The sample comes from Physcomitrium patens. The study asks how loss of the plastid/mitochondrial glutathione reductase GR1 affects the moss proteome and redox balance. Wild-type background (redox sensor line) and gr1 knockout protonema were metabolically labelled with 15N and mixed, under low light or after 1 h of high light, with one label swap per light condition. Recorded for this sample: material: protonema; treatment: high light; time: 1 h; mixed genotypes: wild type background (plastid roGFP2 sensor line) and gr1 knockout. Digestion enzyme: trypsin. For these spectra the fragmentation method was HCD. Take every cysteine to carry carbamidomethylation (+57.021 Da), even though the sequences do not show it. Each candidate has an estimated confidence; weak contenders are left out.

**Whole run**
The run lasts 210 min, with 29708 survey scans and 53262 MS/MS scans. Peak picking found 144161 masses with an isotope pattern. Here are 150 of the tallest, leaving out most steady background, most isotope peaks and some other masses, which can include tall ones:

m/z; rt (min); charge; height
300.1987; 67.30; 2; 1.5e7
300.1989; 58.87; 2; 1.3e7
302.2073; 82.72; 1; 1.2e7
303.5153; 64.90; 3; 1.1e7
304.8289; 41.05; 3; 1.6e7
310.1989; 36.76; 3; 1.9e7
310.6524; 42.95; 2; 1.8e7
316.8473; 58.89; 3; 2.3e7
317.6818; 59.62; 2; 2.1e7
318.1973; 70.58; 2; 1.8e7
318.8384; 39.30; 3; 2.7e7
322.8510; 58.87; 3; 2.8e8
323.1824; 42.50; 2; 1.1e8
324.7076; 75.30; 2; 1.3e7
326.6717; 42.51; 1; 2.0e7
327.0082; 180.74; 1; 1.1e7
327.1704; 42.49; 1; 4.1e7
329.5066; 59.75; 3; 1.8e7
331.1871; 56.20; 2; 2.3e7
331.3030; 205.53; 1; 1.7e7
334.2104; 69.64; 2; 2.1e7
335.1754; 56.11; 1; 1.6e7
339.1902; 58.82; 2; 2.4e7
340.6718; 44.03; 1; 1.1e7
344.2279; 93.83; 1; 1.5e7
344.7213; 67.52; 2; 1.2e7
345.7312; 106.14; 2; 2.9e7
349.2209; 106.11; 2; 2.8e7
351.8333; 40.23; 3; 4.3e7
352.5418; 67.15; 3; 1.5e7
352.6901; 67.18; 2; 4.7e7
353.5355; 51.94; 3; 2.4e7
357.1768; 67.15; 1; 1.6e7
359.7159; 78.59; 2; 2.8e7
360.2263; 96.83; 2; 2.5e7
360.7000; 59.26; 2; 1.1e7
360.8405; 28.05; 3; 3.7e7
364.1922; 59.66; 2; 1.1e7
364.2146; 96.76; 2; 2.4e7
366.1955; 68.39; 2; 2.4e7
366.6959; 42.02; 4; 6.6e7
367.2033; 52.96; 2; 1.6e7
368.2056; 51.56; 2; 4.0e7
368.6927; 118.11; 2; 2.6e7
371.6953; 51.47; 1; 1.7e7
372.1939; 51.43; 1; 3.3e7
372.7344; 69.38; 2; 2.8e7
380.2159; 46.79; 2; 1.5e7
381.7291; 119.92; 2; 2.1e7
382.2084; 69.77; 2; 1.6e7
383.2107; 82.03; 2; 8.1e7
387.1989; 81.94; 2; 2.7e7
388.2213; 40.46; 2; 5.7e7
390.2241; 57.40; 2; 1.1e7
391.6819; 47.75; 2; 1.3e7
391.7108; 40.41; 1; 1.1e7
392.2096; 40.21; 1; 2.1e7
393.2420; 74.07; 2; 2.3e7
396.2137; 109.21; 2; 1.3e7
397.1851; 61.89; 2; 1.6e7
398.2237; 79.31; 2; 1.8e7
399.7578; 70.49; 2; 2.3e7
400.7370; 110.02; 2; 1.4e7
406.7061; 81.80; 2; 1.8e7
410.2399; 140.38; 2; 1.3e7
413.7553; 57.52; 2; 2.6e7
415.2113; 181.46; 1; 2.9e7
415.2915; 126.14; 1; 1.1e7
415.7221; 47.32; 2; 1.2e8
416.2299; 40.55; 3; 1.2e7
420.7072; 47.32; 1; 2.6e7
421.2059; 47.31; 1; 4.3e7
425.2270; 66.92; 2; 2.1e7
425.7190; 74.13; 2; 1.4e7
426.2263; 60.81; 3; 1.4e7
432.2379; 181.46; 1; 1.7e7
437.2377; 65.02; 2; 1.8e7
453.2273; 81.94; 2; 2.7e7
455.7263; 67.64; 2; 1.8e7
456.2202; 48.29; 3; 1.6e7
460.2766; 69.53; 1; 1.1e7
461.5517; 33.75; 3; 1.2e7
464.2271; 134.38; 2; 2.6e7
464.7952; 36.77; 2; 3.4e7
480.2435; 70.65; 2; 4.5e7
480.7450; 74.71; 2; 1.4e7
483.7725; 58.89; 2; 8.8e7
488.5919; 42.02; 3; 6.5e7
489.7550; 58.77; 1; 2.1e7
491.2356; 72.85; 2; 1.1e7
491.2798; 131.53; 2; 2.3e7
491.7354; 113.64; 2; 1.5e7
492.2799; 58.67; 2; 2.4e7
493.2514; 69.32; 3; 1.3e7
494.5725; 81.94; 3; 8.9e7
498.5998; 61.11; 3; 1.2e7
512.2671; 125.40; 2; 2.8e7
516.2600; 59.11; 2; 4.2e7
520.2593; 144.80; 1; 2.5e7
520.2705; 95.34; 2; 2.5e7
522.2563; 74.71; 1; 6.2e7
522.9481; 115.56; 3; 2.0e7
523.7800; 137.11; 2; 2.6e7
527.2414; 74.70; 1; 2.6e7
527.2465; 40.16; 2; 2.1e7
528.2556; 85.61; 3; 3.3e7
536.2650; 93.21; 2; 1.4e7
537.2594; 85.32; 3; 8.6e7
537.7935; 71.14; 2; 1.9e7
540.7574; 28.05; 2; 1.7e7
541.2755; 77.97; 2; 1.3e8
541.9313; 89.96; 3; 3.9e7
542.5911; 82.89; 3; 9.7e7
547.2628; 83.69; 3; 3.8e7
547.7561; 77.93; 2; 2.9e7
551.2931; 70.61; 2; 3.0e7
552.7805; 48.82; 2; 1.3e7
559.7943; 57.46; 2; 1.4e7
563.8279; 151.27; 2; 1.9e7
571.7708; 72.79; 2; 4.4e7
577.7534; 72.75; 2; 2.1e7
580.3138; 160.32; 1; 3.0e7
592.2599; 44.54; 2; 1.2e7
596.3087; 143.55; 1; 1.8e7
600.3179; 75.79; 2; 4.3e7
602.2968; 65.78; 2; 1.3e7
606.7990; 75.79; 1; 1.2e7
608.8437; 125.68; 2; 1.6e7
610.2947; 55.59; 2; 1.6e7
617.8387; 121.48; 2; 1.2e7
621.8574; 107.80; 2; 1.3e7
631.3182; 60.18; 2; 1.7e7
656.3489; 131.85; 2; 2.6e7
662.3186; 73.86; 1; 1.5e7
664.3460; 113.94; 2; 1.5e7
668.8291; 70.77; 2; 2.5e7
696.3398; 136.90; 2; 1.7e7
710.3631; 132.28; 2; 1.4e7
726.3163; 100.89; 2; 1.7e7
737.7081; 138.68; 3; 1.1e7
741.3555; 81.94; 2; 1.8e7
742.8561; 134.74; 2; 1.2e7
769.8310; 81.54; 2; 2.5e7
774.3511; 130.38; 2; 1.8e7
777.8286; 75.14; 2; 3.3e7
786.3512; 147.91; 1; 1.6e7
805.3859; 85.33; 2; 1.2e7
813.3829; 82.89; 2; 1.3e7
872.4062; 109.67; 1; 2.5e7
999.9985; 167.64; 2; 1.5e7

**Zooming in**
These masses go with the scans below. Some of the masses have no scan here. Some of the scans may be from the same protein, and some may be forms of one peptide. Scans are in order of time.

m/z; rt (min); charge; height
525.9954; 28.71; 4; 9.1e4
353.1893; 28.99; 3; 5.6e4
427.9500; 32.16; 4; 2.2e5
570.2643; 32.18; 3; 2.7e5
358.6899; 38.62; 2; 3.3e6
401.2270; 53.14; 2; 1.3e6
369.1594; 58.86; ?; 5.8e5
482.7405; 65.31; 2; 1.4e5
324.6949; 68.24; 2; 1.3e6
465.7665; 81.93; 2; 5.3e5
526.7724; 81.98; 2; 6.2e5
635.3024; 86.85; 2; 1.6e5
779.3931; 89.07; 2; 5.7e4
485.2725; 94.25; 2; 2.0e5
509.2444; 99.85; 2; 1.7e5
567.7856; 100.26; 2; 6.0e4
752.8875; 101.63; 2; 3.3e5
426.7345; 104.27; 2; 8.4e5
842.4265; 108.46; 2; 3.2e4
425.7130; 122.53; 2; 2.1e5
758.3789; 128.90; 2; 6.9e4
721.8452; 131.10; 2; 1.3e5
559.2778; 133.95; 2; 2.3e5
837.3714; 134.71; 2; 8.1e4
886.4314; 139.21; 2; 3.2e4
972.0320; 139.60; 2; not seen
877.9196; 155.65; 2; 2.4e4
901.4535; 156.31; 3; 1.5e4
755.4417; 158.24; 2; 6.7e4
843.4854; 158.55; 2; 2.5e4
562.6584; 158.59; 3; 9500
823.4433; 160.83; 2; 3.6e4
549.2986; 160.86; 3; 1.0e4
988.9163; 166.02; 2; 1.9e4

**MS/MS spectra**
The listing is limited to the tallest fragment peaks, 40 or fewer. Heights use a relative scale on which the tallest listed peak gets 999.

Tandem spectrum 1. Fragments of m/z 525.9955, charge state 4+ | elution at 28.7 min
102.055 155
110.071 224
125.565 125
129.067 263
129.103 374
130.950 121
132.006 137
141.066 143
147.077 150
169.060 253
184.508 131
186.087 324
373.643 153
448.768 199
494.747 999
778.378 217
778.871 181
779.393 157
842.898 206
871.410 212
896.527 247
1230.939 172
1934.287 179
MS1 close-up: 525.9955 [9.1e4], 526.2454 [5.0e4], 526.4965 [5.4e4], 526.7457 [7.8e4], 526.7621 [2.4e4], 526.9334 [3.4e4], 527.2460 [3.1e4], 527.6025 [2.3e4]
Shortlist:
  GQSSGEDEDYHPSKPRPSK: high
Peak identities: 129.10: y1-H2O; 186.09: b2; 169.06: b2-NH3; 896.53: y8; 110.07: imm H; 778.38: y13 2+; 871.41: y15 2+; 842.90: y14 2+; 448.77: y8 2+; 102.06: imm E

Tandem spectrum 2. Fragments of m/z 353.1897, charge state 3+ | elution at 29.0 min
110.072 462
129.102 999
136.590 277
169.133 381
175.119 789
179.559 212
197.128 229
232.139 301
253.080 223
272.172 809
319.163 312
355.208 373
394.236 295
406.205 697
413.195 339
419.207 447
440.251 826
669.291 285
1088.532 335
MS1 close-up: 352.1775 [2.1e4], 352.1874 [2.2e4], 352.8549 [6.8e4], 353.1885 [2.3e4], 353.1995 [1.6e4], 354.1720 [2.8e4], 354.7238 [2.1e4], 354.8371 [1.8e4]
Shortlist:
  KPVDPTM[+15.9949]PR at M+1: very high
Peak identities: 440.25: b4; 272.17: y2; 175.12: y1; 419.21: y3; 355.21: y3-CH4SO; 136.59: y2 2+

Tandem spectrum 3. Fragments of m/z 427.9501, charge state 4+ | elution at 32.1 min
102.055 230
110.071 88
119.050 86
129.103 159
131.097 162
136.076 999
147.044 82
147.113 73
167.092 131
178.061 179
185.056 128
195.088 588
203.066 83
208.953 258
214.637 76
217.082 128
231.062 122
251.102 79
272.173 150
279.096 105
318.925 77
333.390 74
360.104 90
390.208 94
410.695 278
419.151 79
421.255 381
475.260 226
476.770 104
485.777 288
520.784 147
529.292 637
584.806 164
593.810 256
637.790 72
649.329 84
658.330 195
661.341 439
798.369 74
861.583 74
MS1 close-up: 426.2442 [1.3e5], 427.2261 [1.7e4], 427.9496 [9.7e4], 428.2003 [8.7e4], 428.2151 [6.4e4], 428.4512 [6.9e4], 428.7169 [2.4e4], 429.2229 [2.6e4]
Shortlist:
  YDDEESESRPTKPR: very high
Peak identities: 136.08: imm Y; 529.29: y9 2+; 421.26: y7 2+; 485.78: y8 2+; 593.81: y10 2+; 102.06: imm E; 658.33: y11 2+; 584.81: y10-H2O 2+; 272.17: y2; 520.78: y9-NH3 2+; 217.08: int ES; 231.06: int DD; 279.10: b2; 476.77: y8-H2O 2+; 360.10: int DDE; 649.33: y11-H2O 2+; 203.07: int DD-CO; 251.10: a2

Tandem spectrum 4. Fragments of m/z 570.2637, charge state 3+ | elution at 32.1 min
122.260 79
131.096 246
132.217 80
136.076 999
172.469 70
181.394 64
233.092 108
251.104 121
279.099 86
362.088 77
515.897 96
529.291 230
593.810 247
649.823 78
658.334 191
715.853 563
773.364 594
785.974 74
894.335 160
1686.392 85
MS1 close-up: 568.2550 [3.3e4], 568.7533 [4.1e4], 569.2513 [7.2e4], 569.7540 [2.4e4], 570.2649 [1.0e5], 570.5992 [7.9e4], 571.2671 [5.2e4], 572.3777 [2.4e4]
The same neutral mass as scan 3, in a different charge state and at about the same time. The peaks in common include scan 3's b2, y9 2+, y10 2+ and y11 2+.
Shortlist:
  YDDEESESRPTKPR: high
Peak identities: 136.08: imm Y; 773.36: y13 2+; 715.85: y12 2+; 593.81: y10 2+; 529.29: y9 2+; 658.33: y11 2+; 251.10: a2; 279.10: b2; 649.82: y11-NH3 2+

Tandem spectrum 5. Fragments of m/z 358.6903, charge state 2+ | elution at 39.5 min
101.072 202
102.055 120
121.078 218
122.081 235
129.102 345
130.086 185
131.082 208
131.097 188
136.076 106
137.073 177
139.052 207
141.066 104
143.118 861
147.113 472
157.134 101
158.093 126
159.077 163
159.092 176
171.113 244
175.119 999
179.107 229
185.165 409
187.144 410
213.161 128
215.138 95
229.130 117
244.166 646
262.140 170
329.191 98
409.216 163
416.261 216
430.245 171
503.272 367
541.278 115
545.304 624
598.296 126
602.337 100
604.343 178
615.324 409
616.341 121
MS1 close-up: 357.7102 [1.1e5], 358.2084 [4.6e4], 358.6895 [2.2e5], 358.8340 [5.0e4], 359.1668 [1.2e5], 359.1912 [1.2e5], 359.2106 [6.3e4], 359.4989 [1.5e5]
Shortlist:
  TGQGPTR: moderate
Peak identities: 175.12: y1; 615.32: y6; 131.08: a2; 101.07: imm Q; 430.25: y4; 159.08: b2; 158.09: y1-NH3; 598.30: y6-NH3; 541.28: y5-NH3; 141.07: b2-H2O

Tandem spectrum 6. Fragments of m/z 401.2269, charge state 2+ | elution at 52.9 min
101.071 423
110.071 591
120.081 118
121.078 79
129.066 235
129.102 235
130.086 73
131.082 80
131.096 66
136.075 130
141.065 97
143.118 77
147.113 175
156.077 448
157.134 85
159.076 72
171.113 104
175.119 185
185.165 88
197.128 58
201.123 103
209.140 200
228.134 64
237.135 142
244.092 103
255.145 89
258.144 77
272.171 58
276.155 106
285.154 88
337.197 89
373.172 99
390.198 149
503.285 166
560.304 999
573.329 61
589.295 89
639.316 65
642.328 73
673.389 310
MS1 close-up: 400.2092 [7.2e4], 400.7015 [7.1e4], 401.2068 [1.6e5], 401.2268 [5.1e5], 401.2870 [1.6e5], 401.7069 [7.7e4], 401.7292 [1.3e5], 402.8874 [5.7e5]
Shortlist:
  GALGLNEK: very high
Peak identities: 560.30: y5; 101.07: a2; 673.39: y6; 129.10: y1-H2O; 129.07: b2; 147.11: y1; 503.29: y4; 390.20: y3; 276.16: y2; 171.11: int LG; 244.09: int NE; 373.17: y3-NH3; 337.20: y6 2+; 285.15: int GLN; 258.14: y2-H2O; 143.12: int LG-CO; 130.09: y1-NH3; 228.13: int LN

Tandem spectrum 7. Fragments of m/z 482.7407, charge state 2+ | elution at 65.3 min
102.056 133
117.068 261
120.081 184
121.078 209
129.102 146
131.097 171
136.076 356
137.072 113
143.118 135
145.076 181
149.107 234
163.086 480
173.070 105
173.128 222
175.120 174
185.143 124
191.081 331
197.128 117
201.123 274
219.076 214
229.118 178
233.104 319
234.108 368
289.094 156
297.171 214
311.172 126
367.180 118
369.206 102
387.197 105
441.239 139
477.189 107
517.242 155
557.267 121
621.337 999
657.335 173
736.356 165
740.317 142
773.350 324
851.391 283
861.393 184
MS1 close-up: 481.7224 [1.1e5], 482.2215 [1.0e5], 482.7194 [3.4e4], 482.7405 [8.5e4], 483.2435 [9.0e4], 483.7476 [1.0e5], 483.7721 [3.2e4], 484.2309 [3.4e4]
Shortlist:
  IDDPSYVR: high
Peak identities: 621.34: y5; 136.08: imm Y; 851.39: y7; 201.12: a2; 229.12: b2; 175.12: y1; 736.36: y6; 311.17: y5 2+

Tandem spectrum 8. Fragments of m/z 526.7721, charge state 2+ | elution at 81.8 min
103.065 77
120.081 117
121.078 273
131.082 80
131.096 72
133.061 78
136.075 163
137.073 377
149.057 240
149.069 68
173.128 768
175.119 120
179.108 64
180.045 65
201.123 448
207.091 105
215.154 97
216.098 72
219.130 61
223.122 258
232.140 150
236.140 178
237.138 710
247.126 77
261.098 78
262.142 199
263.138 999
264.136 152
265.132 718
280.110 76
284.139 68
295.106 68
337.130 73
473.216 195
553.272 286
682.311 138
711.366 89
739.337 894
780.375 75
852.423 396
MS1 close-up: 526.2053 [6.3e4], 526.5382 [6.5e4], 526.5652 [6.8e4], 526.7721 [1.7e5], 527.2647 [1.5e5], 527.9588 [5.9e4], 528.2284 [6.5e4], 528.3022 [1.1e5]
Shortlist:
  SLIGEGSYAR: very high
Peak identities: 739.34: y7; 173.13: a2; 201.12: b2; 852.42: y8; 553.27: y5; 136.08: imm Y; 682.31: y6; 175.12: y1

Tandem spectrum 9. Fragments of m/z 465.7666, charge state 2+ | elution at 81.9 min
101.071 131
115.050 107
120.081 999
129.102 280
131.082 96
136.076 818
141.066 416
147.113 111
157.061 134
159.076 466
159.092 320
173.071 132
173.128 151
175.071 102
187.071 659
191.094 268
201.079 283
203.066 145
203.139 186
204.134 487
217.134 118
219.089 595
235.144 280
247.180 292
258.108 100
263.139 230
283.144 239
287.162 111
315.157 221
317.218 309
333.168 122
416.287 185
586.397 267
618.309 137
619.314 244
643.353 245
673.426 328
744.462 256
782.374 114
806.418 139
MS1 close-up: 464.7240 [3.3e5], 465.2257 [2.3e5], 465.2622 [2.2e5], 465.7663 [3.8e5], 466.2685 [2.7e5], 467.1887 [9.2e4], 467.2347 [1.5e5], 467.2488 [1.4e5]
Shortlist:
  ADASGIVLGK: very high
Peak identities: 187.07: b2; 204.13: y2; 159.08: a2; 673.43: y7; 317.22: y3; 129.10: y1-H2O; 586.40: y6; 744.46: y8; 416.29: y4; 147.11: y1; 258.11: b3

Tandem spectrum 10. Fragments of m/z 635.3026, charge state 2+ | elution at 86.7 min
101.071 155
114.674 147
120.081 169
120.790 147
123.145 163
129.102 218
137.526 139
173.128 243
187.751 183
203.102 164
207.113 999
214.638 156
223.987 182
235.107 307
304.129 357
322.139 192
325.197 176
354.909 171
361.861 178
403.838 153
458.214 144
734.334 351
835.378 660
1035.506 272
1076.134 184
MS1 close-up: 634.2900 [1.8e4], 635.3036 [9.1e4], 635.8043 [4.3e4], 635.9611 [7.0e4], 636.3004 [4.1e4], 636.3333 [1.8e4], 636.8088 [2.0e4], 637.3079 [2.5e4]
Shortlist:
  SFSLTGGSEDAAK: high
Peak identities: 207.11: a2; 835.38: y9; 304.13: b3-H2O; 734.33: y8; 235.11: b2; 1035.51: y11; 129.10: y1-H2O; 322.14: b3; 120.08: imm F

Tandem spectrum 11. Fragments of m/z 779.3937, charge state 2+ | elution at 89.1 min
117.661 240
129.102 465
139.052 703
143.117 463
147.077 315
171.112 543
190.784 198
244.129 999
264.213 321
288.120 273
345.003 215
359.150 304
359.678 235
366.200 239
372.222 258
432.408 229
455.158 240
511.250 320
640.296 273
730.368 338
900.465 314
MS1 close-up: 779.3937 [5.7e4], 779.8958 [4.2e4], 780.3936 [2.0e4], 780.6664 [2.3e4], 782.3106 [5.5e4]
Shortlist:
  AVEGTAEAVTDAAKPQ: high
Peak identities: 244.13: y2; 171.11: b2; 143.12: a2; 730.37: y7; 511.25: b6-H2O; 147.08: y1; 900.47: y9; 288.12: int EGT; 640.30: b7-H2O; 372.22: y3

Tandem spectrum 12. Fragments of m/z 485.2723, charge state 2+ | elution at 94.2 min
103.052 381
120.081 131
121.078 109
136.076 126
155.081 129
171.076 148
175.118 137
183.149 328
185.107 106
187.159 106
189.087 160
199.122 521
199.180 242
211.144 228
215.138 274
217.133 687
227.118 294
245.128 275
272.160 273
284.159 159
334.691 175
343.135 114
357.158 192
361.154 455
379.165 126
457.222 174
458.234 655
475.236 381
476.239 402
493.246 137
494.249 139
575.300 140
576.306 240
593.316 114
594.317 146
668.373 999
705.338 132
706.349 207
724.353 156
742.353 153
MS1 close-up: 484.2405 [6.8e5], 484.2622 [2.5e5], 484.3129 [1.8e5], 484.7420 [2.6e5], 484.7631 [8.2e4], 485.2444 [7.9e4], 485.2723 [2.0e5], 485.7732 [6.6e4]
Shortlist:
  TSLPLPEGR: very high
Peak identities: 668.37: y6; 458.23: y4; 334.69: y6 2+; 189.09: b2; 284.16: b3-H2O; 171.08: b2-H2O; 175.12: y1

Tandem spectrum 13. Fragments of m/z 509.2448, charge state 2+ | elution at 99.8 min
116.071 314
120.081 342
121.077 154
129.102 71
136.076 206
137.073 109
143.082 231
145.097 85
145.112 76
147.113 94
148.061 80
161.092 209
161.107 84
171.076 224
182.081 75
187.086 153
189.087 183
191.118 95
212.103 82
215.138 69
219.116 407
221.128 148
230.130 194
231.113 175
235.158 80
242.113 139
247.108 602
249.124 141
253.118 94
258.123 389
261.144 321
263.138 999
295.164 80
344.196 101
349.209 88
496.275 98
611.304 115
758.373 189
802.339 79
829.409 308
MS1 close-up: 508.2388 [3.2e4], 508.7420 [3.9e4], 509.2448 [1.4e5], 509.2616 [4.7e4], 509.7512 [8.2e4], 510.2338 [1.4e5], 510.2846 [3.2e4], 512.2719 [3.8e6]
Shortlist:
  STAFDFTTK: high
Peak identities: 120.08: imm F; 829.41: y7; 171.08: b2-H2O; 161.09: a2; 758.37: y6; 189.09: b2; 242.11: b3-H2O; 611.30: y5; 496.28: y4; 147.11: y1; 349.21: y3; 129.10: y1-H2O

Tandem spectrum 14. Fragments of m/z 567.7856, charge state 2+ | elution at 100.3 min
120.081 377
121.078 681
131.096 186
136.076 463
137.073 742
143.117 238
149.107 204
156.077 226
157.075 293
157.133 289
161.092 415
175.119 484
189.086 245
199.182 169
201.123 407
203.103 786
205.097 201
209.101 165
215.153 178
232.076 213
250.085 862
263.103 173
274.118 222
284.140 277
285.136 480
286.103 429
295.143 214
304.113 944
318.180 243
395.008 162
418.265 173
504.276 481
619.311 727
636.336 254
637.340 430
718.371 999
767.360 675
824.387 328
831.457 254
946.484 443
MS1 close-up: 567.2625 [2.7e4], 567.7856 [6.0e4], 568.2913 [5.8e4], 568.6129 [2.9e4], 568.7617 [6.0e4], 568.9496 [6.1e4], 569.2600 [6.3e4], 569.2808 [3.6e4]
Shortlist:
  TSDIVDSIER: very high
Peak identities: 718.37: y6; 304.11: b3; 619.31: y5; 175.12: y1; 504.28: y4; 946.48: y8; 286.10: b3-H2O; 161.09: a2; 831.46: y7; 189.09: b2

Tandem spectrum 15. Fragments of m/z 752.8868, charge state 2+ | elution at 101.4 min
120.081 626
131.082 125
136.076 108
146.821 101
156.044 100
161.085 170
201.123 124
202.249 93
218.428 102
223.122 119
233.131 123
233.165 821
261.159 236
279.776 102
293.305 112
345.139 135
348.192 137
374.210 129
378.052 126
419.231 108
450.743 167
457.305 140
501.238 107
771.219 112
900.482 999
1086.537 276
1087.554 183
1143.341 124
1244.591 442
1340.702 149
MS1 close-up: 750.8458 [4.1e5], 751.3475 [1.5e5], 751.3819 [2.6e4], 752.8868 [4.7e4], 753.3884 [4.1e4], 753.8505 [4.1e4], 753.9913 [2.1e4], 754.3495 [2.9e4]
Shortlist:
  FISAGEPGVASQVDK: high
Peak identities: 900.48: y9; 233.17: a2; 120.08: imm F; 1244.59: y13; 1086.54: y11; 261.16: b2; 450.74: y9 2+; 348.19: b3; 345.14: int SAGE; 201.12: int IS; 419.23: b4

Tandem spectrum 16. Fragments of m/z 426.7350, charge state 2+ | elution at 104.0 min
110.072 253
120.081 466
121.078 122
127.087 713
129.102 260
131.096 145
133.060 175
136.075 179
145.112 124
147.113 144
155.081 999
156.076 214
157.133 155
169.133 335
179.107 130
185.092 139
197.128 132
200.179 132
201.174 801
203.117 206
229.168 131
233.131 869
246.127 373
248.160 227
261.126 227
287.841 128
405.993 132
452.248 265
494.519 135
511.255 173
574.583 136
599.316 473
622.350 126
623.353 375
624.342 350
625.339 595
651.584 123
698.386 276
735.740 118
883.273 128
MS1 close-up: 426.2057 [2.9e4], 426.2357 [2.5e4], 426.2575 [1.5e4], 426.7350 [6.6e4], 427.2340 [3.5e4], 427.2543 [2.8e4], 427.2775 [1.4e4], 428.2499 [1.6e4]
Shortlist:
  GPVFGFTK: very high
Peak identities: 155.08: b2; 127.09: a2; 599.32: y5; 120.08: imm F; 698.39: y6; 452.25: y4; 129.10: y1-H2O; 248.16: y2; 147.11: y1

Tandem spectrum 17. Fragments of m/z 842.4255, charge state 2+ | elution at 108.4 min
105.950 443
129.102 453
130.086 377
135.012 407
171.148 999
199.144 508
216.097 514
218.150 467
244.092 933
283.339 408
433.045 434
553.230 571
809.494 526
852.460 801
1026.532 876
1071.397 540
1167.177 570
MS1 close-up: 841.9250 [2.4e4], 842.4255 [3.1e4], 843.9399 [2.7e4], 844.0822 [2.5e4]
Shortlist:
  VVNENTSSPYFQVAK at M+1: high
Peak identities: 171.15: a2; 244.09: int NE; 1026.53: y9; 852.46: y7; 216.10: int NT; 199.14: b2; 218.15: y2; 129.10: y1-H2O; 130.09: y1-NH3

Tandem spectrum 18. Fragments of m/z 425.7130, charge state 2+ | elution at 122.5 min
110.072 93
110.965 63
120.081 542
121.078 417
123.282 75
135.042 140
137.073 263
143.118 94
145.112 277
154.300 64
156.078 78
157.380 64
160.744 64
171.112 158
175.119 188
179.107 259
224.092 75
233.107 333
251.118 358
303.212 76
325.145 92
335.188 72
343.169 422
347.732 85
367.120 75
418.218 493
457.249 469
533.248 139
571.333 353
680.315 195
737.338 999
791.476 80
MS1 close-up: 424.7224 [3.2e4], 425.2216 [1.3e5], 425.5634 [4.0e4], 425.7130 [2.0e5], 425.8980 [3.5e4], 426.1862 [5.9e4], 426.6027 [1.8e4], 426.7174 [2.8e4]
Shortlist:
  IGFDGWR: very high
Peak identities: 737.34: y6; 120.08: imm F; 418.22: y3; 680.32: y5; 175.12: y1; 171.11: b2; 533.25: y4; 143.12: a2

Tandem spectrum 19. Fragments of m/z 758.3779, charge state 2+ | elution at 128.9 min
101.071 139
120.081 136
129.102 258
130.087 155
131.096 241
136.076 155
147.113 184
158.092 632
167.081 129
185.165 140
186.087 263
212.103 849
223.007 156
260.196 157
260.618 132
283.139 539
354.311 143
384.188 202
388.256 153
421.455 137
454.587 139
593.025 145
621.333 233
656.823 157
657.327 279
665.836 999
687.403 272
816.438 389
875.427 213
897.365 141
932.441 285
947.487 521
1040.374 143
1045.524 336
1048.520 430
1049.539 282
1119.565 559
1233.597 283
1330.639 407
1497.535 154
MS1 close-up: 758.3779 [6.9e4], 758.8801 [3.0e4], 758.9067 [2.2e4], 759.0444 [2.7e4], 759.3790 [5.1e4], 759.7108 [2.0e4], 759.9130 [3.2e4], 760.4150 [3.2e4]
Shortlist:
  NAPNATMEAVEGAIK: very high
Peak identities: 665.84: y13 2+; 212.10: int PN; 158.09: a2; 1119.57: y11; 283.14: b3; 947.49: y9; 1048.52: y10; 816.44: y8; 1233.60: y12; 657.33: y13-NH3 2+; 687.40: y7; 186.09: b2; 129.10: y1-H2O; 384.19: int PNAT; 147.11: y1; 260.20: y2; 656.82: y13-H2O 2+; 130.09: y1-NH3; 388.26: y4

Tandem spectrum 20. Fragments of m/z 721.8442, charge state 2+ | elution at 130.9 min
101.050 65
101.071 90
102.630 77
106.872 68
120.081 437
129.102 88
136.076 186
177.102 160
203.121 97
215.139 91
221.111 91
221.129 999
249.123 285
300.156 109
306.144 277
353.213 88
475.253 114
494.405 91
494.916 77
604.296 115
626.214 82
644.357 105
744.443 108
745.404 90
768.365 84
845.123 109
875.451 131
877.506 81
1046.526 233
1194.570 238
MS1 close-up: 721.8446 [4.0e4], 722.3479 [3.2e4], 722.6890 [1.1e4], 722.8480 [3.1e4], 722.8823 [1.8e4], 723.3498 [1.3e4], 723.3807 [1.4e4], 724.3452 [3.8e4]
Shortlist:
  TFGFDTAVEEAQK: high
Peak identities: 221.13: a2; 120.08: imm F; 249.12: b2; 306.14: b3; 1194.57: y11; 875.45: y8; 604.30: y5; 475.25: y4; 300.16: int AVE; 101.07: imm Q; 129.10: y1-H2O

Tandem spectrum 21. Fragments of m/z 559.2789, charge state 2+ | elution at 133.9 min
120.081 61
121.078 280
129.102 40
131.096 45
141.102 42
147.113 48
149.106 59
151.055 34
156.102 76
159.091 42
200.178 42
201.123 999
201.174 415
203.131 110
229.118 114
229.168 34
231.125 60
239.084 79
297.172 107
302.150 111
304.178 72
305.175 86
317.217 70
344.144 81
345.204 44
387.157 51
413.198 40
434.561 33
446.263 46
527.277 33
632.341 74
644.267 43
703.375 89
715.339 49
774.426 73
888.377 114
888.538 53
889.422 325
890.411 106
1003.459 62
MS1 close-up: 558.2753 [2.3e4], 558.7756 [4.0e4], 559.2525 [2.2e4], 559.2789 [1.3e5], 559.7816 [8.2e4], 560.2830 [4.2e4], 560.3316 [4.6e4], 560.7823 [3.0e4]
Shortlist:
  DIDAAWEAVK: very high
Peak identities: 201.12: a2; 229.12: b2; 703.38: y6; 344.14: b3; 632.34: y5; 774.43: y7; 317.22: y3; 147.11: y1; 446.26: y4; 159.09: imm W; 129.10: y1-H2O

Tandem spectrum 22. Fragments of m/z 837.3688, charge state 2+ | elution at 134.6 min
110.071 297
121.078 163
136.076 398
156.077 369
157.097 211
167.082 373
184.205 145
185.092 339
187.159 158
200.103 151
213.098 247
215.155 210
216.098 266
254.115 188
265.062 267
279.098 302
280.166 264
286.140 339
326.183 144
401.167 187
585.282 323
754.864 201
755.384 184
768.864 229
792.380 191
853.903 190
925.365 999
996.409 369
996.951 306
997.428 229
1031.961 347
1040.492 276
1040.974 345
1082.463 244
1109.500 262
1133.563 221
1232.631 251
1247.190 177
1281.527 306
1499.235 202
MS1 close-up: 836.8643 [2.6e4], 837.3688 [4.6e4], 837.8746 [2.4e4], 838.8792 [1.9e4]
Shortlist:
  YDIGDLAPNCDEYK at M+1: high
Peak identities: 925.37: y7; 136.08: imm Y; 996.41: y8; 286.14: int DIG; 1281.53: y11; 279.10: b2; 1109.50: y9; 401.17: int DIGD

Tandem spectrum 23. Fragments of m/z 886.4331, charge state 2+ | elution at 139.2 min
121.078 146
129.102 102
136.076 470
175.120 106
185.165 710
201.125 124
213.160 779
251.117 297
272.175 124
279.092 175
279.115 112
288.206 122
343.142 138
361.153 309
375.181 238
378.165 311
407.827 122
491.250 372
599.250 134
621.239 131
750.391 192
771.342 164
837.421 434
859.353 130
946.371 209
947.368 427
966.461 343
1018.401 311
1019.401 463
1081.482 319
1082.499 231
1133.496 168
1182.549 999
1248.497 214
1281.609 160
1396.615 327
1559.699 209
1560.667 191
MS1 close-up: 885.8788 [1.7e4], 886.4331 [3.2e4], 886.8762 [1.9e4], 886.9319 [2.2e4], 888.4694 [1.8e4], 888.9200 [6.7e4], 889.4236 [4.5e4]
Shortlist:
  LVYDVTDESSFNNIR: very high
Peak identities: 1182.55: y10; 213.16: b2; 185.17: a2; 136.08: imm Y; 837.42: y7; 491.25: b4; 966.46: y8; 1396.62: y12; 1081.48: y9; 378.17: int VYD; 1559.70: y13; 750.39: y6; 771.34: y13-H2O 2+; 1281.61: y11; 201.13: int VT; 288.21: y2; 175.12: y1

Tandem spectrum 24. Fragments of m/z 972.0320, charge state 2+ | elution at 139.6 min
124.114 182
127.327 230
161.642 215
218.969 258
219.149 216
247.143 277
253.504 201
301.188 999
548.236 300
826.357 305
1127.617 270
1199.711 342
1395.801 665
Shortlist:
  FVDDAPVAGLDSTIIKPGK: low
Peak identities: 301.19: y3; 1395.80: y14; 1199.71: y12; 548.24: b5; 247.14: b2; 219.15: a2

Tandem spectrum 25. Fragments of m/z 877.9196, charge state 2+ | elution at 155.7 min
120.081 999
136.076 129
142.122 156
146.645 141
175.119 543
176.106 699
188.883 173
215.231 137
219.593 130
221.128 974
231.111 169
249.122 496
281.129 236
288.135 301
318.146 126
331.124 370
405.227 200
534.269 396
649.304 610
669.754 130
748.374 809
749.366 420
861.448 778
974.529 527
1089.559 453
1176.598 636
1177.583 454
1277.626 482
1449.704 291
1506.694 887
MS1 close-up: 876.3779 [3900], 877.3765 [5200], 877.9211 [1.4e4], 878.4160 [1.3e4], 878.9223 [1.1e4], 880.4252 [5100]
Shortlist:
  FTGGDTSDLLVDEMVR: very high
Peak identities: 120.08: imm F; 221.13: a2; 1506.69: y14; 748.37: y6; 861.45: y7; 1176.60: y10; 649.30: y5; 175.12: y1; 974.53: y8; 249.12: b2; 1277.63: y11; 1089.56: y9; 534.27: y4; 331.12: int TGGD; 288.14: b3-H2O; 1449.70: y13; 405.23: y3; 231.11: b2-H2O

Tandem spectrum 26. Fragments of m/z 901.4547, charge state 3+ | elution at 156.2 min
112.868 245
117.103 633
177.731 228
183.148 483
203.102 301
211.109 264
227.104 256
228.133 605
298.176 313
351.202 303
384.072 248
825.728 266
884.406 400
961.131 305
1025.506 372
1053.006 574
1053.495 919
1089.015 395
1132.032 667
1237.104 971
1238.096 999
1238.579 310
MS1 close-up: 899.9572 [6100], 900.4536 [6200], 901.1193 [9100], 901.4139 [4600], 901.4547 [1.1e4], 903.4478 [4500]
Shortlist:
  VQPISAPQLSLDEIRDCTDNFGPK at M+2: low
Peak identities: 1237.10: y22 2+; 1132.03: y20 2+; 228.13: b2; 1053.01: y18 2+; 298.18: int PIS; 211.11: b2-NH3

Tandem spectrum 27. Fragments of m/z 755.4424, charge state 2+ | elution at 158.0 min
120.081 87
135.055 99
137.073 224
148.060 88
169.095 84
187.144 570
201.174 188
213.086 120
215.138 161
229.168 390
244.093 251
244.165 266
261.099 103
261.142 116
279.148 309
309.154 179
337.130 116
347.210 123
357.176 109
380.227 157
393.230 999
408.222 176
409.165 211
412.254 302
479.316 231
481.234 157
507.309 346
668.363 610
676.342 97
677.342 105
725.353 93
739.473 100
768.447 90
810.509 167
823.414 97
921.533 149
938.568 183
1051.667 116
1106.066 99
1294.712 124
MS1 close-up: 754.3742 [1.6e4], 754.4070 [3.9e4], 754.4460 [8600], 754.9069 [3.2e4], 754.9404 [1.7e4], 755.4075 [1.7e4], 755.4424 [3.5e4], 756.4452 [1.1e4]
Shortlist:
  TLNELQALLTPAPK at M+1: very high
Peak identities: 187.14: a2; 412.25: y4; 244.17: y2; 938.57: y9; 810.51: y8; 215.14: b2; 921.53: y9-NH3; 1051.67: y10; 357.18: int LNE; 739.47: y7

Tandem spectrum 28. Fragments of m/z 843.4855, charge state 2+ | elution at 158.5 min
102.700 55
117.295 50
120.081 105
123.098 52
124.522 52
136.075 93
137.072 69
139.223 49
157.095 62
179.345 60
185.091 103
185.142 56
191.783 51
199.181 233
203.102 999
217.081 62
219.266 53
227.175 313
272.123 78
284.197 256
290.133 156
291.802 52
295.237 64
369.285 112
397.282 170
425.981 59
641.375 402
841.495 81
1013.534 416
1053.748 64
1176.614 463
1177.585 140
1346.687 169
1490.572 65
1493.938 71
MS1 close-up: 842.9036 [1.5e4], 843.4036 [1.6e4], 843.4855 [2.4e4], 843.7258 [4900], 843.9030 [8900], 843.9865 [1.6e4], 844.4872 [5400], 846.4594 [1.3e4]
Shortlist:
  ILIGLYGDTVPIGAQR: high
Peak identities: 1176.61: y11; 1013.53: y10; 641.38: y6; 227.18: b2; 284.20: int LIG; 199.18: a2; 397.28: b4; 1346.69: y13; 369.29: a4; 136.08: imm Y; 841.50: y8; 217.08: int DT

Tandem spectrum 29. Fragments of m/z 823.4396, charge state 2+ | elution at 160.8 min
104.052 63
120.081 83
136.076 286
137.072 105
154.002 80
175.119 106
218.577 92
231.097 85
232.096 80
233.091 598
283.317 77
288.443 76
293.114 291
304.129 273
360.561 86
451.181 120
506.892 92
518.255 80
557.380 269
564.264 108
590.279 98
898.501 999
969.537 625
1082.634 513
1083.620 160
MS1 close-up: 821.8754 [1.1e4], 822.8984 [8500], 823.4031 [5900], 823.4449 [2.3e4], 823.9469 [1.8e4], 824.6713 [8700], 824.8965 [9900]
Shortlist:
  GTYEILAPEDIGLVR: high
Peak identities: 898.50: y8; 969.54: y9; 1082.63: y10; 293.11: int YE; 136.08: imm Y; 304.13: b3-H2O; 557.38: y5; 451.18: b4; 564.26: b5; 175.12: y1

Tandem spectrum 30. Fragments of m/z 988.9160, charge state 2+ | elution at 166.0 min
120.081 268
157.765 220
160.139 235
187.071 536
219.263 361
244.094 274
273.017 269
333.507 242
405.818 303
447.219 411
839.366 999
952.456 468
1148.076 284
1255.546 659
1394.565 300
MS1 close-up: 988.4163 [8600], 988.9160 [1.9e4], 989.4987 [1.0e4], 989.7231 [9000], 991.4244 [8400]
Shortlist:
  EGGESGGFGDMLGGFMGGGEK at M+1: high
Peak identities: 839.37: y9; 1255.55: y13; 187.07: b2; 952.46: y10; 447.22: y5; 244.09: b3; 120.08: imm F

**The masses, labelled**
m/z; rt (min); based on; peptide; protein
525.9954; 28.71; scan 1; GQSSGEDEDYHPSKPRPSK; Uncharacterized protein (A0A2K1IGC6)
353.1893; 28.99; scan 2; KPVDPTM[+15.9949]PR at M+1; Protein kinase domain-containing protein (A9SKC1)
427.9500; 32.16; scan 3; YDDEESESRPTKPR; Uncharacterized protein (A0A2K1IGC6)
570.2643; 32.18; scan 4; YDDEESESRPTKPR; Uncharacterized protein (A0A2K1IGC6)
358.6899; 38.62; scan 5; TGQGPTR (uncertain); Protein kinase domain-containing protein (A9SKC1), if the peptide is right
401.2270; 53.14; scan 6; GALGLNEK; Uncharacterized protein (A9TJ15)
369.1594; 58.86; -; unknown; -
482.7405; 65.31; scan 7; IDDPSYVR; a variant or close relative of 2-isopropylmalate synthase (A0A2K1KM59)
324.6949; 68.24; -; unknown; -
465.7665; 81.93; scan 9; ADASGIVLGK; 2-isopropylmalate synthase (A0A2K1KM59)
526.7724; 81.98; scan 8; SLIGEGSYAR; Protein kinase domain-containing protein (A9SKC1)
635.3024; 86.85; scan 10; SFSLTGGSEDAAK; PPIase cyclophilin-type domain-containing protein (A0A2K1J9Z3)
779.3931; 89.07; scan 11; AVEGTAEAVTDAAKPQ; Alpha-amylase (A0A2K1JML3)
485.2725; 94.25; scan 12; TSLPLPEGR; ATP-dependent 6-phosphofructokinase (A0A2K1IV42)
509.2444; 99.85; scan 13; STAFDFTTK; Alpha-amylase (A0A2K1JML3)
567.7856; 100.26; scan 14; TSDIVDSIER; ATP-dependent 6-phosphofructokinase (A0A2K1IV42)
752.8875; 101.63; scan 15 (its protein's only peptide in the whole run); FISAGEPGVASQVDK; Peroxisomal biogenesis factor 11 (A9U2A1) (rests on one peptide)
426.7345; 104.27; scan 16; GPVFGFTK; Uncharacterized protein (A9TJ15)
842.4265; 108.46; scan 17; VVNENTSSPYFQVAK at M+1; PPIase cyclophilin-type domain-containing protein (A0A2K1J9Z3)
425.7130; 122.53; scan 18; IGFDGWR; Alpha-amylase (A0A2K1JML3)
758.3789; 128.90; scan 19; NAPNATMEAVEGAIK; Alpha-amylase (A0A2K1JML3)
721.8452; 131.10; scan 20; TFGFDTAVEEAQK; ATP-dependent 6-phosphofructokinase (A0A2K1IV42)
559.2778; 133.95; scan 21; DIDAAWEAVK; 2-isopropylmalate synthase (A0A2K1KM59)
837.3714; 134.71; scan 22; YDIGDLAPNCDEYK at M+1; Alpha-amylase (A0A2K1JML3)
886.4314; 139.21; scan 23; LVYDVTDESSFNNIR; Uncharacterized protein (A9SI73)
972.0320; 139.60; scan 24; FVDDAPVAGLDSTIIKPGK (uncertain); Uncharacterized protein (A9TJ15), if the peptide is right
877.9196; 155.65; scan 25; FTGGDTSDLLVDEMVR; PPIase cyclophilin-type domain-containing protein (A0A2K1J9Z3)
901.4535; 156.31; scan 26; VQPISAPQLSLDEIRDCTDNFGPK at M+2 (uncertain); Protein kinase domain-containing protein (A9SKC1), if the peptide is right
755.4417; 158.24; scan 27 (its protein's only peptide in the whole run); TLNELQALLTPAPK at M+1; Peroxisomal biogenesis factor 11 (A9U2A1) (rests on one peptide)
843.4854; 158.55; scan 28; ILIGLYGDTVPIGAQR; PPIase cyclophilin-type domain-containing protein (A0A2K1J9Z3)
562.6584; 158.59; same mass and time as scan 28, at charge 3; ILIGLYGDTVPIGAQR; PPIase cyclophilin-type domain-containing protein (A0A2K1J9Z3)
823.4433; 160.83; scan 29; GTYEILAPEDIGLVR; 2-isopropylmalate synthase (A0A2K1KM59)
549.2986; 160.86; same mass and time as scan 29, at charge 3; GTYEILAPEDIGLVR; 2-isopropylmalate synthase (A0A2K1KM59)
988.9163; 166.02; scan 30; EGGESGGFGDMLGGFMGGGEK at M+1; Uncharacterized protein (A0A2K1IGC6)

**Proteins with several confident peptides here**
- Scans 1, 3, 4 and 30: 3 peptides of Uncharacterized protein (LOC112276829, A0A2K1IGC6). These scans cover residues 22-42 and 164-196 of its 340 residues.
- Scans 2 and 8: 2 peptides of Protein kinase domain-containing protein (LOC112284954, A9SKC1). These scans cover residues 77-86 and 277-285 of its 366 residues. Scans 5 and 26 may belong here too.
- Scans 6 and 16: 2 peptides of Uncharacterized protein (LOC112273588, A9TJ15). These scans cover residues 190-205 of its 279 residues. Scan 24 may belong here too.
- Scans 7, 9, 21 and 29: 4 peptides of 2-isopropylmalate synthase (LOC112281412, A0A2K1KM59) or of its close relatives.
- Scans 10, 17, 25 and 28: 4 peptides of PPIase cyclophilin-type domain-containing protein (LOC112293731, A0A2K1J9Z3). These scans cover residues 153-168, 201-229 and 318-332 of its 362 residues.
- Scans 11, 13, 18, 19 and 22: 5 peptides of Alpha-amylase (LOC112290588, A0A2K1JML3). These scans cover residues 91-121, 312-318, 379-387 and 516-529 of its 544 residues.
- Scans 12, 14 and 20: 3 peptides of ATP-dependent 6-phosphofructokinase (LOC112273596, A0A2K1IV42). These scans cover residues 113-121, 264-273 and 324-336 of its 544 residues.
- Scans 15 and 27: 2 peptides of Peroxisomal biogenesis factor 11 (LOC112296041, A9U2A1). These scans cover residues 37-51 and 65-78 of its 243 residues.